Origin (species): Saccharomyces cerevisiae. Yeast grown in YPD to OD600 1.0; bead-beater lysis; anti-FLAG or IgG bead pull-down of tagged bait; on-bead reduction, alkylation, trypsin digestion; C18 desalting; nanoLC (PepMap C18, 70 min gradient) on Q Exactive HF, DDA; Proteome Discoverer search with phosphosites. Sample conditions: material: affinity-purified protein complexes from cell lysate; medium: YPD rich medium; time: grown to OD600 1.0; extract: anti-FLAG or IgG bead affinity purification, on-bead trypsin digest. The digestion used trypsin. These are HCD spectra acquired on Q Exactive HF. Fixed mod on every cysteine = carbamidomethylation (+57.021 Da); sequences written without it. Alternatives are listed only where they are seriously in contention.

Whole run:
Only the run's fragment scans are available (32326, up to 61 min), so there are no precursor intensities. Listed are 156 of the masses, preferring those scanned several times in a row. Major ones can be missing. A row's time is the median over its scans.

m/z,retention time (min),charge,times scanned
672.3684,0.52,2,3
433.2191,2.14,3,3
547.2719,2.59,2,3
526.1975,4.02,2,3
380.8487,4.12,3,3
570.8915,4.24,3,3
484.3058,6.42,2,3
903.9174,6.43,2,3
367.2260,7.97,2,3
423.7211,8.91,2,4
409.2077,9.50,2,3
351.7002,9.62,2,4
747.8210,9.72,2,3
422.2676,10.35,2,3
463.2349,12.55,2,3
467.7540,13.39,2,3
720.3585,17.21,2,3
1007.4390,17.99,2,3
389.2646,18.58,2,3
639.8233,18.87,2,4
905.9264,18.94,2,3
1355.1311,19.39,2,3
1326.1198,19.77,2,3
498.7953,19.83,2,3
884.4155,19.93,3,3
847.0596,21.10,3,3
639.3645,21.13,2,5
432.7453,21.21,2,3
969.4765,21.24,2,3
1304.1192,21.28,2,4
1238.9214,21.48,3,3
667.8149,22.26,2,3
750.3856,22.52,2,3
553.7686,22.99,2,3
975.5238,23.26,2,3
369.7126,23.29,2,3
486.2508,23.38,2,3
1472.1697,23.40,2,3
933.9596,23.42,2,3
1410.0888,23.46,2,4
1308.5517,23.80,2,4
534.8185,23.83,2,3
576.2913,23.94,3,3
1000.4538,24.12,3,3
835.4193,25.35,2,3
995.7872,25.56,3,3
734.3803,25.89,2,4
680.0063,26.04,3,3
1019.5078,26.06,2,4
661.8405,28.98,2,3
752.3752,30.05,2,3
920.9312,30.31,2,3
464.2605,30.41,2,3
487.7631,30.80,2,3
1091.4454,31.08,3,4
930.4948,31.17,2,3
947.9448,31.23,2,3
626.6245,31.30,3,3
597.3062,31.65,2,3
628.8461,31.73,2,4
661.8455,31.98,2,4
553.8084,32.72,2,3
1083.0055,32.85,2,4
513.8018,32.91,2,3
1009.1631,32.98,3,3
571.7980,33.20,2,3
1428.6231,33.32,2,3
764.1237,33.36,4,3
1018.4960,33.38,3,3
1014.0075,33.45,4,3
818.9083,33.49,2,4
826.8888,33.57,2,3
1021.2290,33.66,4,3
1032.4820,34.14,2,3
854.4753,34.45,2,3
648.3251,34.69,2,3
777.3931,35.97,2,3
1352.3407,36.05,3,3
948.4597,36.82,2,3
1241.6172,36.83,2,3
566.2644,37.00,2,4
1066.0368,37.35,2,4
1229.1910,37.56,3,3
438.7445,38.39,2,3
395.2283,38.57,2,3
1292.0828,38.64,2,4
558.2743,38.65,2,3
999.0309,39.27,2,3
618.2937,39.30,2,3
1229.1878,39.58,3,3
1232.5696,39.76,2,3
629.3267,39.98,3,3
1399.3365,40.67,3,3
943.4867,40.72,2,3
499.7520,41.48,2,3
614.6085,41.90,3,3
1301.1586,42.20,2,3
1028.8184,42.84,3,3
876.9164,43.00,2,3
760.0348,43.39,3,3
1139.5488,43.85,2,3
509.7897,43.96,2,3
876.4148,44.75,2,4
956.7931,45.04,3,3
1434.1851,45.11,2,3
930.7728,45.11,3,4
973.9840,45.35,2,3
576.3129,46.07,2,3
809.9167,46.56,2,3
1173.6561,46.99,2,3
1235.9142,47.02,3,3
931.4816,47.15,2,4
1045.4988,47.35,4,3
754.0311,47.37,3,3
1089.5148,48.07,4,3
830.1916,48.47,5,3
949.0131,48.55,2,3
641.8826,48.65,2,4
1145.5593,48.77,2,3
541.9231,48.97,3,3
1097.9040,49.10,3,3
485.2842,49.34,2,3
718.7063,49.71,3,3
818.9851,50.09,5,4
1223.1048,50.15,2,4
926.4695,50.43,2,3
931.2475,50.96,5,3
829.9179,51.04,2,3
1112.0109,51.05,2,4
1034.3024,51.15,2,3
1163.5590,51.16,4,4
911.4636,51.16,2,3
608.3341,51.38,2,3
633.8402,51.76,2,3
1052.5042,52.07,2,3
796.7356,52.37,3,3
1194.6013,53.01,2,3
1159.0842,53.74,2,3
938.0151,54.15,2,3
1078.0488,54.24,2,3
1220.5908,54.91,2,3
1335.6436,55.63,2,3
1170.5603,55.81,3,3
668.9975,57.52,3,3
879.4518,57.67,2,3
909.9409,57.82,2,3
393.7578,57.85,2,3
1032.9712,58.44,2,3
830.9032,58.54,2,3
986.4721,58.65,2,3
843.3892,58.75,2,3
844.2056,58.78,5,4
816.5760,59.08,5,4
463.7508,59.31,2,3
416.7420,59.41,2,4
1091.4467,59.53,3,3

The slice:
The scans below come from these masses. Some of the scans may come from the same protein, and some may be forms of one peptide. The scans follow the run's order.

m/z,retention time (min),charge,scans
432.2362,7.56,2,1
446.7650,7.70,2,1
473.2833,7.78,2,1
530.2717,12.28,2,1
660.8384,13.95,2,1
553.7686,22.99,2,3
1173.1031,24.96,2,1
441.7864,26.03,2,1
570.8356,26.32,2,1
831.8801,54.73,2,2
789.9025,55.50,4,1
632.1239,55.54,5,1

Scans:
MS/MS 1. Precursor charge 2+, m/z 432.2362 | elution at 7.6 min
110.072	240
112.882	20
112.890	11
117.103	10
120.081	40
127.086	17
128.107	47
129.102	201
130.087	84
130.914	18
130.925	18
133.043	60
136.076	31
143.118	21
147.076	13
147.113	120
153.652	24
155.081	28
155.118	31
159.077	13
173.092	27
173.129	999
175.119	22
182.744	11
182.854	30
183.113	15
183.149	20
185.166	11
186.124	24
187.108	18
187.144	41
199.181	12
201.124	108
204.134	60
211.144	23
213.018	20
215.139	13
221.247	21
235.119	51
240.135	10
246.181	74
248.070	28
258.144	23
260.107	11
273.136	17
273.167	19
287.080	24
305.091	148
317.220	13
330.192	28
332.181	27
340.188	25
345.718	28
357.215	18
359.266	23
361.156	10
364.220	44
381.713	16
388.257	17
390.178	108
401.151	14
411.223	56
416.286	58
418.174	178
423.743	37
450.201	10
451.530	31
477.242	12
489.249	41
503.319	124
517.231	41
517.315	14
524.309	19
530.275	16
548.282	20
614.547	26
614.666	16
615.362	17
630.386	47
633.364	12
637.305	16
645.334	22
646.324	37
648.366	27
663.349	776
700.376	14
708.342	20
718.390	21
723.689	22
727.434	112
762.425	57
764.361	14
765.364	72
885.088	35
Peak assignments:
147.113 y1+ +K
246.181 y2+ +V
359.266 y3+ +L
416.286 y4+ +G
503.319 y5+ +S
663.349 y6+ +C
332.181 y6++
762.425 y7+ +V
381.713 y7++
201.124 b2+ +TV
361.156 b3+ +C
129.102 y1-H2O+
130.087 y1-NH3+
645.334 y6-H2O+
646.324 y6-NH3+
183.113 b2-H2O+
173.129 a2+
240.135 int. SGL-H2O
248.070 int. CS
258.144 int. SGL
260.107 int. VC
287.080 int. CSG-H2O
305.091 int. CSG
357.215 int. SGLV
418.174 int. CSGL
133.043 Imm-C(cam)
Peptide: TVCSGLVK
Est. probability: 0.99
Next best: -
Protein: tRNA-aminoacylation cofactor ARC1 (ARC1, P46672)
Probable second peptide in the scan: HPLEALGK, charge 2, m/z 432.75; its peaks: y2+ 204.134, b2+ 235.119, y3+ 317.220, y4+ 388.257, b5+ 548.282, y6+ 630.386, b7+ 718.390, y7+ 727.434

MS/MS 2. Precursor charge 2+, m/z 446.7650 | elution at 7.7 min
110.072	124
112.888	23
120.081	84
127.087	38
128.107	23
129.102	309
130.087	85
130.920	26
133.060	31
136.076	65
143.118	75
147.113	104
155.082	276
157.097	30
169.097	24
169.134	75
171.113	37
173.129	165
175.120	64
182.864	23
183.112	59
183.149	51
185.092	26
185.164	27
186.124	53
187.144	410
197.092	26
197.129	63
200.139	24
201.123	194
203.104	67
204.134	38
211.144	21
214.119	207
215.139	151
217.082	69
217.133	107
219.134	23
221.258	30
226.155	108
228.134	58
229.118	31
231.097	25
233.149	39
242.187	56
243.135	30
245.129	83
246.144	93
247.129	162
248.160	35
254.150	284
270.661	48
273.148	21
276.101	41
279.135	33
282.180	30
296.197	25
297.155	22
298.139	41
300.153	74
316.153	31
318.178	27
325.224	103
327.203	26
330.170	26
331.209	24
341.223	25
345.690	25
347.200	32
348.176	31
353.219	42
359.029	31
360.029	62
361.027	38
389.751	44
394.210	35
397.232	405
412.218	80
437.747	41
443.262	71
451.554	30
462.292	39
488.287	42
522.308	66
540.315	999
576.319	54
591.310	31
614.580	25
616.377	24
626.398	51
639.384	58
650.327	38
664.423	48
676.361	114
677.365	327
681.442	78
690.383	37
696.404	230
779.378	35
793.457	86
Peak assignments:
147.113 y1+ +K
443.262 y5+
540.315 y6+ +P
270.661 y6++
639.384 y7+ +V
696.404 y8+ +G
793.457 y9+ +P
397.232 y9++
197.129 b2+ +VP
254.150 b3+ +G
353.219 b4+ +V
129.102 y1-H2O+
130.087 y1-NH3+
200.139 y2-H2O+
201.123 y2-NH3+
169.134 a2+
226.155 a3+
325.224 a4+
297.155 int. PGAA
394.210 int. PPGAA
Peptide: VPGVPPGAAK
Est. probability: 0.99
Next best: -
Protein: Eukaryotic translation initiation factor 2A (YGR054W, P53235)

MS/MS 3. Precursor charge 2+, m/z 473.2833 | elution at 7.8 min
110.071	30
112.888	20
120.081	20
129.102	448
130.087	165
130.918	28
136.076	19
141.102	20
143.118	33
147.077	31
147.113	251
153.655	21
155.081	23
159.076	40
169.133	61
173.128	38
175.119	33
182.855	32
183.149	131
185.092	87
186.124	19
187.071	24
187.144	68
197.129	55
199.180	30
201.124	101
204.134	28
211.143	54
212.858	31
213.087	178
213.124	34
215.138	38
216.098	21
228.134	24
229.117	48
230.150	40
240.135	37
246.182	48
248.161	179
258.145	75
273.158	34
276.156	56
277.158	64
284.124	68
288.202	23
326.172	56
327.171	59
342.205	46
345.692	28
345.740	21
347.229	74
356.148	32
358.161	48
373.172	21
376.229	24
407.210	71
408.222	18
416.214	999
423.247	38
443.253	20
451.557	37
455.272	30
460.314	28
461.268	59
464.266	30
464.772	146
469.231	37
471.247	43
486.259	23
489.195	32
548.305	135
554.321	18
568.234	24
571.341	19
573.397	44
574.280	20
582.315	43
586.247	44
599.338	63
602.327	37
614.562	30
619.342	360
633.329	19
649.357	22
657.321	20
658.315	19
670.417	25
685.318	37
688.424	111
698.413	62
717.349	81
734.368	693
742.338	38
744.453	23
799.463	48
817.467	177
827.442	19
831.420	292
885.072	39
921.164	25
Peak assignments:
147.113 y1+ +K
347.229 y3+ +IS
460.314 y4+ +L
817.467 y7+ +IDE
486.259 b4+
599.338 b5+ +L
799.463 b7+ +IS
129.102 y1-H2O+
130.087 y1-NH3+
571.341 y5-H2O+
469.231 b4-NH3+
582.315 b5-NH3+
464.772 p-NH3++
Peptide: KIDELISK
Est. probability: 0.90
Next best: -
Protein: DNA mismatch repair protein MSH1, mitochondrial (MSH1, P25846)

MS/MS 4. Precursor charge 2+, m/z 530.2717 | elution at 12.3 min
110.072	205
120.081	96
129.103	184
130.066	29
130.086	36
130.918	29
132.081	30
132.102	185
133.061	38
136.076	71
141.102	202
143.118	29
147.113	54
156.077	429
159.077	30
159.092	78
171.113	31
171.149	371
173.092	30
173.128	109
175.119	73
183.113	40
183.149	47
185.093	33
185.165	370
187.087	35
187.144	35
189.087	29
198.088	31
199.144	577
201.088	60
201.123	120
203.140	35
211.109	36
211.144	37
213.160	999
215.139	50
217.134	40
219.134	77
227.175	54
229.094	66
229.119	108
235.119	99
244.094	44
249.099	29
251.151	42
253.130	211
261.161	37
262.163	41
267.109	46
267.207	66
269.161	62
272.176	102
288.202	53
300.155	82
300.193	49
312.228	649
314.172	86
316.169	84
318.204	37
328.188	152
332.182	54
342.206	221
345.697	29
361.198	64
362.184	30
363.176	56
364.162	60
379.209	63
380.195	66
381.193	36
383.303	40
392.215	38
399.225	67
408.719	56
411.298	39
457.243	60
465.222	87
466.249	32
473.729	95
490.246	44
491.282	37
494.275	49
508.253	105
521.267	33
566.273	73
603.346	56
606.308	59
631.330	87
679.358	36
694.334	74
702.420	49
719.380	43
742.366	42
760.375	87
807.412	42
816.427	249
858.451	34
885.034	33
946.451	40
Peak assignments:
156.077 y1+ +H
253.130 y2+ +P
381.193 y3+ +Q
494.275 y4+ +L
631.330 y5+ +H
316.169 y5++
760.375 y6+ +E
946.451 y7+ +W
473.729 y7++
566.273 b4+
679.358 b5+ +L
807.412 b6+ +Q
235.119 y2-H2O+
363.176 y3-H2O+
364.162 y3-NH3+
742.366 y6-H2O+
465.222 y7-NH3++
272.176 a2+
521.267 p-H2O++
110.072 Imm-H
159.092 Imm-W
Peptide: IWEHLQPH
Est. probability: 0.99
Next best: -
Protein: tRNA-aminoacylation cofactor ARC1 (ARC1, P46672)

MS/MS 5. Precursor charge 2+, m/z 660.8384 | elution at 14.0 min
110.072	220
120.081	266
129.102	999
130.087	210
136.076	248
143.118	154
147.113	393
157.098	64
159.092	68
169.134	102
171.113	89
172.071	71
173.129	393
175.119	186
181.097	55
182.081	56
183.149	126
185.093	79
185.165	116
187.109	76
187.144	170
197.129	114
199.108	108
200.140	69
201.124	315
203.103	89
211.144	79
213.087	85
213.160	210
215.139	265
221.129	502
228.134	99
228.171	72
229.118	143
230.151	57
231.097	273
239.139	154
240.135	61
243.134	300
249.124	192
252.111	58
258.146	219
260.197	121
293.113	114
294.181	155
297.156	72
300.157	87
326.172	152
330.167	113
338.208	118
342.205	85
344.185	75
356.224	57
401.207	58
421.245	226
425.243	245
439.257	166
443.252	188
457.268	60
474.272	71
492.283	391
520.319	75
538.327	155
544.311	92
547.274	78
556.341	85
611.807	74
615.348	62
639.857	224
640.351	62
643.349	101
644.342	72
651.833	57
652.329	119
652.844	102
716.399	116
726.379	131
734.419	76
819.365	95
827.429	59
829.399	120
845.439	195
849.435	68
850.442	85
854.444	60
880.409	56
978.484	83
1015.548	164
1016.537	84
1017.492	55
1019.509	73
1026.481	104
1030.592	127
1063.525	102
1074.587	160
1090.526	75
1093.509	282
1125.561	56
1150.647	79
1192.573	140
Peak assignments:
147.113 y1+ +K
294.181 y2+ +F
492.283 y4+ +PT
734.419 y6+ +LE
849.435 y7+ +D
978.484 y8+ +E
1093.509 y9+ +D
1192.573 y10+ +V
228.171 b2+ +KV
829.399 b7+
129.102 y1-H2O+
130.087 y1-NH3+
474.272 y4-H2O+
716.399 y6-H2O+
211.144 b2-NH3+
326.172 b3-NH3+
651.833 p-H2O++
652.329 p-NH3++
120.081 Imm-F
Peptide: KVDEDLEPTFK
Est. probability: 0.99
Next best: -
Protein: Serine/threonine-protein phosphatase PP1-1 (SIT4, P20604)

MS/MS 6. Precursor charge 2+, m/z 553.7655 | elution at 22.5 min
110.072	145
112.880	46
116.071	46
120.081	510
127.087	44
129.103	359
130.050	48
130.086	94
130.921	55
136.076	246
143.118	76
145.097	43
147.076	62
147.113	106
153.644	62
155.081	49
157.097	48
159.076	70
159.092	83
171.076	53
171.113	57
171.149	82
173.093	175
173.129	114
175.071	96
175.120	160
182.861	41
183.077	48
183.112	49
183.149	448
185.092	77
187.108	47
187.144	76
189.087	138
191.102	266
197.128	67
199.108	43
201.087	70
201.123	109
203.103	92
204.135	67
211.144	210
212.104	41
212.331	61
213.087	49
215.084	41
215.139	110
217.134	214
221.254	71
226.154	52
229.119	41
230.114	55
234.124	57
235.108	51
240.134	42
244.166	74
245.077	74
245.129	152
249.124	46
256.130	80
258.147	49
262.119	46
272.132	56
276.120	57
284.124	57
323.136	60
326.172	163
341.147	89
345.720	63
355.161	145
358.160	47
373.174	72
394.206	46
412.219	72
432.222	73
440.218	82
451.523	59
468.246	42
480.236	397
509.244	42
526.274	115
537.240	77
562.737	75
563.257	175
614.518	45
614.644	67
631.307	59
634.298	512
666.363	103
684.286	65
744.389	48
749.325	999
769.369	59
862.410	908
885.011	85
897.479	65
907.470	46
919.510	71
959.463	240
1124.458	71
Peak assignments:
175.120 y1+ +R
432.222 y3+ +QE
563.257 y4+ +M
634.298 y5+ +A
749.325 y6+ +D
862.410 y7+ +L
959.463 y8+ +P
480.236 y8++
245.129 b2+ +FP
217.134 a2+
326.172 int. PLD
120.081 Imm-F
Peptide: FPLDAMQER
Est. probability: 0.90
Next best: -
Protein: tRNA-aminoacylation cofactor ARC1 (ARC1, P46672)

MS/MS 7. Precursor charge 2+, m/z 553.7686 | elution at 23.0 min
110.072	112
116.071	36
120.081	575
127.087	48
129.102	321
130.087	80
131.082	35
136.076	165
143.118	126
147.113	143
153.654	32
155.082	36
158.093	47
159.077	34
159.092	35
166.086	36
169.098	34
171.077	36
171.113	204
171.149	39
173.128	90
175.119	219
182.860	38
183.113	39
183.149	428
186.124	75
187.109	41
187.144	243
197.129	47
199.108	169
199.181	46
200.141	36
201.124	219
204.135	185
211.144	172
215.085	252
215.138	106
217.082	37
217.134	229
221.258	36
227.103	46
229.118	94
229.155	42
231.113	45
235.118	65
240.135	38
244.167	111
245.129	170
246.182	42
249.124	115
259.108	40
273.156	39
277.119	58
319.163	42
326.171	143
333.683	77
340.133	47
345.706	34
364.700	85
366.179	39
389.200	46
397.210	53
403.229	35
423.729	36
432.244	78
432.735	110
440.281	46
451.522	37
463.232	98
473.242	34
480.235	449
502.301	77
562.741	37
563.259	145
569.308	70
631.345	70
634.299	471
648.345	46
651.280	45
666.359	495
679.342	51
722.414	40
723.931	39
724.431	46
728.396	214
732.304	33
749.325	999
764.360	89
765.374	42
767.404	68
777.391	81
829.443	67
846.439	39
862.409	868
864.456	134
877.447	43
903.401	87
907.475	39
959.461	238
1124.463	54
The same precursor as scan 6. The peaks in common include that scan's b2+, y1+, y4+, y5+, y6+, y7+, y8+ and y8++.
Peak assignments:
175.119 y1+ +R
563.259 y4+ +MQE
634.299 y5+ +A
749.325 y6+ +D
862.409 y7+ +L
959.461 y8+ +P
480.235 y8++
245.129 b2+ +FP
473.242 b4+ +LD
158.093 y1-NH3+
732.304 y6-NH3+
217.134 a2+
326.171 int. PLD
397.210 int. PLDA
120.081 Imm-F
Peptide: FPLDAMQER
Est. probability: 0.99
Next best: -
Protein: tRNA-aminoacylation cofactor ARC1 (ARC1, P46672)

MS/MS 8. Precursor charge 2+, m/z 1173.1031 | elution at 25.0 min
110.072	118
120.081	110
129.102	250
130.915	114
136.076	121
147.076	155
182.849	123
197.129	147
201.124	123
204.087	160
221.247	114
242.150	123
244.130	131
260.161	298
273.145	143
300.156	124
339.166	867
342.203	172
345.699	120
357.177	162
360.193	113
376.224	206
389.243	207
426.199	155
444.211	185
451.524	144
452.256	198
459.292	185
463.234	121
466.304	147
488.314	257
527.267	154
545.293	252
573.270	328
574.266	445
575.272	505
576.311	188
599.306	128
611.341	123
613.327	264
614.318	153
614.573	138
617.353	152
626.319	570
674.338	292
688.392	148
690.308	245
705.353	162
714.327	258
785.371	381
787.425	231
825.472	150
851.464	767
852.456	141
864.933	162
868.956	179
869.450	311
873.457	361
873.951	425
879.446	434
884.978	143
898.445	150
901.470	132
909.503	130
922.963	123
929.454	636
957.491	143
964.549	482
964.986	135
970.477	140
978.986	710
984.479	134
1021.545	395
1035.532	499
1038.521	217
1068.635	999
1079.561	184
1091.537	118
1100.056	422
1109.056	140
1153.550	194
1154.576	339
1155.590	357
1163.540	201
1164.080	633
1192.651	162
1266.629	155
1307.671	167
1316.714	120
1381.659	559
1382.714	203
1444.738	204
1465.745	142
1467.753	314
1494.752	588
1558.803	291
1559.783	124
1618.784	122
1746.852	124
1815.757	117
Peak assignments:
389.243 y3+ +IEK
488.314 y4+ +V
617.353 y5+ +E
851.464 y7+ +PH
964.549 y8+ +L
1079.561 y9+ +D
1192.651 y10+ +L
1307.671 y11+ +D
1444.738 y12+ +H
1558.803 y13+ +N
957.491 y16++ +LEI
1021.545 y17++ +K
545.293 b5+
674.338 b6+ +E
787.425 b7+ +I
901.470 b8+ +N
1038.521 b9+ +H
1153.550 b10+ +D
1266.629 b11+ +L
1381.659 b12+ +D
1494.752 b13+ +L
864.933 b15++ +PH
929.454 b16++ +E
978.986 b17++ +V
1035.532 b18++ +I
1100.056 b19++ +E
129.102 y1-H2O+
970.477 b17-NH3++
1091.537 b19-NH3++
1164.080 p-H2O++
339.166 int. EIN-H2O
342.203 int. LDL
357.177 int. EIN
463.234 int. DLPH
705.353 int. PHEVIE
110.072 Imm-H
Peptide: STDKLEINHDLDLPHEVIEK
Est. probability: 0.99
Next best: -
Protein: tRNA-aminoacylation cofactor ARC1 (ARC1, P46672)

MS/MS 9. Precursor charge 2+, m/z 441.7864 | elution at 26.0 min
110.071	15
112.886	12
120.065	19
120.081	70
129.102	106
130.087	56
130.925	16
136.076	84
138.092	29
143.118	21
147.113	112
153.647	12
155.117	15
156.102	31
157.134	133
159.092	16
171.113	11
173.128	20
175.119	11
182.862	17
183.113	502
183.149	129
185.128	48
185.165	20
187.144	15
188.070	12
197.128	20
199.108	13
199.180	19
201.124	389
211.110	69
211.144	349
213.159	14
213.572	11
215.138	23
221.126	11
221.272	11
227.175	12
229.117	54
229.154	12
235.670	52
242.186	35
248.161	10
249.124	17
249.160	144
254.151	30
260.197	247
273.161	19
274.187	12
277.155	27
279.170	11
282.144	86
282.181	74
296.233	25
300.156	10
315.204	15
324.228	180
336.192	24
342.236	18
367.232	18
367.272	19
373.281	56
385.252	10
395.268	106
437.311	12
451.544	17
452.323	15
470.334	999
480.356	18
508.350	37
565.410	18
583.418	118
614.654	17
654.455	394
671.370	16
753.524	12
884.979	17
Peak assignments:
147.113 y1+ +K
260.197 y2+ +I
373.281 y3+ +L
470.334 y4+ +P
235.670 y4++
583.418 y5+ +L
654.455 y6+ +A
753.524 y7+ +V
229.117 b2+ +EV
300.156 b3+ +A
129.102 y1-H2O+
130.087 y1-NH3+
242.186 y2-H2O+
452.323 y4-H2O+
211.110 b2-H2O+
282.144 b3-H2O+
201.124 a2+
143.118 int. VA-CO
157.134 int. AL-CO
171.113 int. VA
183.149 int. LP-CO
185.128 int. AL
199.180 int. LI-CO
211.144 int. LP
227.175 int. LI
282.181 int. ALP
324.228 int. LPL
395.268 int. ALPL
437.311 int. LPLI
Peptide: EVALPLIK
Est. probability: 0.99
Next best: -
Protein: tRNA-aminoacylation cofactor ARC1 (ARC1, P46672)

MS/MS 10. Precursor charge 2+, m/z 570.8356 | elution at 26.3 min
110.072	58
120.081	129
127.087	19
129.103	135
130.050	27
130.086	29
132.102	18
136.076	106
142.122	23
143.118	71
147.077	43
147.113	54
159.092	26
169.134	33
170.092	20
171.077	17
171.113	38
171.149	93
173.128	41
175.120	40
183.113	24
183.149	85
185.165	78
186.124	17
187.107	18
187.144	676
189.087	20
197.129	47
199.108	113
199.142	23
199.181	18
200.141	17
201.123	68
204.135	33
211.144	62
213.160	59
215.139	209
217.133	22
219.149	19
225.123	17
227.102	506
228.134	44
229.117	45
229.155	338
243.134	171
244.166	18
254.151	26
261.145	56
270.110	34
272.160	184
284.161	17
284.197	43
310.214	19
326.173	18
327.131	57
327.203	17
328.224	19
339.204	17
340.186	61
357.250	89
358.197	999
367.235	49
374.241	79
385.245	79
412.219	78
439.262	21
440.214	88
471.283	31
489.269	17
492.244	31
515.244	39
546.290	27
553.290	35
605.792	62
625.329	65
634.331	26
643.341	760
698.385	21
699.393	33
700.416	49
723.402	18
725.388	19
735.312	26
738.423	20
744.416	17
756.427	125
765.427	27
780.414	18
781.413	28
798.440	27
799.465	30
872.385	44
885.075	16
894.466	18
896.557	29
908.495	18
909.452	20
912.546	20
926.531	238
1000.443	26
Peak assignments:
147.113 y1+ +K
204.135 y2+ +G
374.241 y4+ +GI
489.269 y5+ +D
546.290 y6+ +G
643.341 y7+ +P
756.427 y8+ +I
926.531 y10+ +GL
215.139 b2+ +TI
272.160 b3+ +G
385.245 b4+ +L
129.103 y1-H2O+
130.086 y1-NH3+
186.124 y2-H2O+
187.107 y2-NH3+
625.329 y7-H2O+
197.129 b2-H2O+
254.151 b3-H2O+
367.235 b4-H2O+
187.144 a2+
244.166 a3+
357.250 a4+
228.134 int. GIG
270.110 int. PGD
284.197 int. IGL
327.131 int. PGDG
440.214 int. PGDGI
Peptide: TIGLIPGDGIGK
Est. probability: 0.99
Next best: -
Protein: Homoisocitrate dehydrogenase, mitochondrial (LYS12, P40495)

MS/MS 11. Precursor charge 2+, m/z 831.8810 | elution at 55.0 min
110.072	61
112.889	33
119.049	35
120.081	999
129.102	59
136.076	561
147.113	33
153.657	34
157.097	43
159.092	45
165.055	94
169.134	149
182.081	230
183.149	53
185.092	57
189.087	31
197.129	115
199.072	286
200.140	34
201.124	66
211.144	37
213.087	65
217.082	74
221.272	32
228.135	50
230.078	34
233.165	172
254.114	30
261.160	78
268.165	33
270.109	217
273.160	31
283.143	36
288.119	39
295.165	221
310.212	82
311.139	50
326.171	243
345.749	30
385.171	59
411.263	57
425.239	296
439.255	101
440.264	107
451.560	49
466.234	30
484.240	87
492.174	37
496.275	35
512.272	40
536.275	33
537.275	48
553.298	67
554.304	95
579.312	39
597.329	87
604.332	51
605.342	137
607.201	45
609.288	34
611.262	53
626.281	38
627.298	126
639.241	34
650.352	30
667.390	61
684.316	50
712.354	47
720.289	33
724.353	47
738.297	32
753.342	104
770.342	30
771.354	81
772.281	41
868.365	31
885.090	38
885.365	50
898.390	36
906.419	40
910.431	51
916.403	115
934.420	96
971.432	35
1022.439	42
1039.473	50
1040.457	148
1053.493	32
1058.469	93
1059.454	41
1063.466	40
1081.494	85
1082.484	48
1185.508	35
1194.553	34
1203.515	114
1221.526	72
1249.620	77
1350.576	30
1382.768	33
Peak assignments:
147.113 y1+ +K
611.262 y5+
724.353 y6+ +I
910.431 y7+ +W
1039.473 y8+ +E
1249.620 y10+ +PI
230.078 b2+ +ND
753.342 b7+
129.102 y1-H2O+
1022.439 y8-NH3+
120.081 Imm-F
159.092 Imm-W
Peptide: NDPSPIEWIFDDSK
Est. probability: 0.90
Next best: -
Protein: Actin-like protein ARP8 (ARP8, Q12386)

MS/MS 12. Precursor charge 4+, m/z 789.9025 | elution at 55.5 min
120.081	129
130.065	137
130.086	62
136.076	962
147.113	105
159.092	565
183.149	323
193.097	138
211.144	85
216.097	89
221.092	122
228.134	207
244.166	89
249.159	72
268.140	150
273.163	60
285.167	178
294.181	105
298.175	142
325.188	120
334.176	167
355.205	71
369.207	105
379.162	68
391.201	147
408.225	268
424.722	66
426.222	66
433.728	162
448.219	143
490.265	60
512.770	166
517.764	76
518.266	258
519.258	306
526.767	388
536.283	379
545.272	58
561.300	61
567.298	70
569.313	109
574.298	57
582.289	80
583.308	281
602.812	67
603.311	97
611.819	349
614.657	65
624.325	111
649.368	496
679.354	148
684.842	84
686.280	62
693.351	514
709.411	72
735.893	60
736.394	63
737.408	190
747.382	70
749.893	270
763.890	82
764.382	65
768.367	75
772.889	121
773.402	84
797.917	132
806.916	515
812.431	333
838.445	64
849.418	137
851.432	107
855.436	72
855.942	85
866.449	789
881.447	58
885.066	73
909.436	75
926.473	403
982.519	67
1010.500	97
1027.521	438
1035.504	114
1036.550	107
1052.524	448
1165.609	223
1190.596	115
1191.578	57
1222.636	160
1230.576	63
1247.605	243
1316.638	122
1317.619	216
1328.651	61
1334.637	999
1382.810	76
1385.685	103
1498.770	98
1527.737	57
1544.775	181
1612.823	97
Peak assignments:
147.113 y1+ +K
294.181 y2+ +F
285.167 b2+ +QR
567.298 b5+ +PGQ
624.325 b6+ +G
737.408 b7+ +L
369.207 b7++
866.449 b8+ +E
433.728 b8++
1052.524 b9+ +W
526.767 b9++
1165.609 b10+ +I
583.308 b10++
1222.636 b11+ +G
611.819 b11++
1385.685 b12+ +Y
693.351 b12++
1498.770 b13+ +I
749.893 b13++
1612.823 b14+ +N
806.916 b14++
855.436 b15++ +P
130.086 y1-NH3+
268.140 b2-NH3+
849.418 b8-NH3+
424.722 b8-H2O++
1035.504 b9-NH3+
517.764 b9-H2O++
574.298 b10-H2O++
602.812 b11-H2O++
603.311 b11-NH3++
684.842 b12-NH3++
797.917 b14-H2O++
709.411 a7+
193.097 int. GY-CO
221.092 int. GY
228.134 int. IN
325.188 int. INP
334.176 int. IGY
391.201 int. YIN
448.219 int. GYIN
519.258 int. NEKF
582.289 int. PGQGLE
120.081 Imm-F
136.076 Imm-Y
159.092 Imm-W
518.266 b9-H2O++ M+1
855.942 b15++ M+1
Peptide: QRPGQGLEWIGYINPGNGYINYNEKFK picked at isotope +1
Est. probability: 0.85
Next best: QRPGQGLEWIGYINPGN(deam)GYINYNEKFK - 0.10
Either deamidation, or the instrument picked a heavier isotope.

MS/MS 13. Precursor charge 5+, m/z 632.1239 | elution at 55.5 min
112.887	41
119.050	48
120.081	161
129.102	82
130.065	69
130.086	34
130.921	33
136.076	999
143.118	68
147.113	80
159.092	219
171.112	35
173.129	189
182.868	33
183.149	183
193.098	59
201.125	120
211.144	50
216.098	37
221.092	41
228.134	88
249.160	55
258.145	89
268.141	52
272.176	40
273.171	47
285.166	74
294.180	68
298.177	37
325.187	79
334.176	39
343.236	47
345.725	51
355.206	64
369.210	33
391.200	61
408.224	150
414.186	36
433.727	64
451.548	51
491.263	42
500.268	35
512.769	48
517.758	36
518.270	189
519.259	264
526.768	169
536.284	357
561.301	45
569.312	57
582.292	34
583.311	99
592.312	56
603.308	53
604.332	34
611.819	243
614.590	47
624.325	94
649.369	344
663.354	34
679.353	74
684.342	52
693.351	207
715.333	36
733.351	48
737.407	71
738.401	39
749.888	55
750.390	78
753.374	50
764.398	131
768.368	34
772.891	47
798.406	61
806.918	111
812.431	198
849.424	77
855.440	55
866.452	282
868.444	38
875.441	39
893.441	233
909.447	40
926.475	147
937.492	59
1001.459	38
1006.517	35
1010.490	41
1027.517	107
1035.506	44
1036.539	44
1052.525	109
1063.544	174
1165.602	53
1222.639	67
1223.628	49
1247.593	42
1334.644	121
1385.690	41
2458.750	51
Peak assignments:
147.113 y1+ +K
294.180 y2+ +F
285.166 b2+ +QR
624.325 b6+
737.407 b7+ +L
369.210 b7++
866.452 b8+ +E
433.727 b8++
1052.525 b9+ +W
526.768 b9++
1165.602 b10+ +I
583.311 b10++
1222.639 b11+ +G
611.819 b11++
1385.690 b12+ +Y
693.351 b12++
749.888 b13++ +I
806.918 b14++ +N
855.440 b15++ +P
129.102 y1-H2O+
130.086 y1-NH3+
715.333 y12-NH3++
268.141 b2-NH3+
849.424 b8-NH3+
1035.506 b9-NH3+
517.758 b9-H2O++
603.308 b11-NH3++
684.342 b12-H2O++
798.406 b14-NH3++
875.441 b16-NH3++
143.118 int. GL-CO
171.112 int. GL
193.098 int. GY-CO
221.092 int. GY
228.134 int. IN
258.145 int. EK
325.187 int. INP
334.176 int. IGY
391.200 int. YIN
519.259 int. NEKF
582.292 int. PGQGLE
120.081 Imm-F
136.076 Imm-Y
159.092 Imm-W
750.390 b13++ M+1
Peptide: QRPGQGLEWIGYINPGNGYINYNEKFK picked at isotope +1
Est. probability: 0.80
Next best: QRPGQGLEWIGYINPGN(deam)GYINYNEKFK - 0.10; something else - 0.10
Either deamidation, or the instrument picked a heavier isotope.

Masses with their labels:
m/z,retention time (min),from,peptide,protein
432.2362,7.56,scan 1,TVCSGLVK,ARC1
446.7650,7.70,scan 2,VPGVPPGAAK,YGR054W
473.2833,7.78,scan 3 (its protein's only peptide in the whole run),KIDELISK,MSH1 (rests on one peptide)
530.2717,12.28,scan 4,IWEHLQPH,ARC1
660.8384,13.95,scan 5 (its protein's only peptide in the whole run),KVDEDLEPTFK,SIT4 (rests on one peptide)
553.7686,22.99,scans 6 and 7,FPLDAMQER,ARC1
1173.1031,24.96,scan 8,STDKLEINHDLDLPHEVIEK,ARC1
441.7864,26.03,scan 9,EVALPLIK,ARC1
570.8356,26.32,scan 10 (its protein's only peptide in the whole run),TIGLIPGDGIGK,LYS12 (rests on one peptide)
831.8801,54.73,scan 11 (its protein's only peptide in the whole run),NDPSPIEWIFDDSK,ARP8 (rests on one peptide)
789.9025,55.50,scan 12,QRPGQGLEWIGYINPGNGYINYNEKFK picked at isotope +1,-
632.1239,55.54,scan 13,QRPGQGLEWIGYINPGNGYINYNEKFK picked at isotope +1 (uncertain),-

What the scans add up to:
- Scans 1, 4, 6, 7, 8 and 9: 5 peptides of tRNA-aminoacylation cofactor ARC1 (ARC1, P46672). These scans cover residues 72-79, 113-132, 243-250, 252-260 and 326-333 of its 376 residues.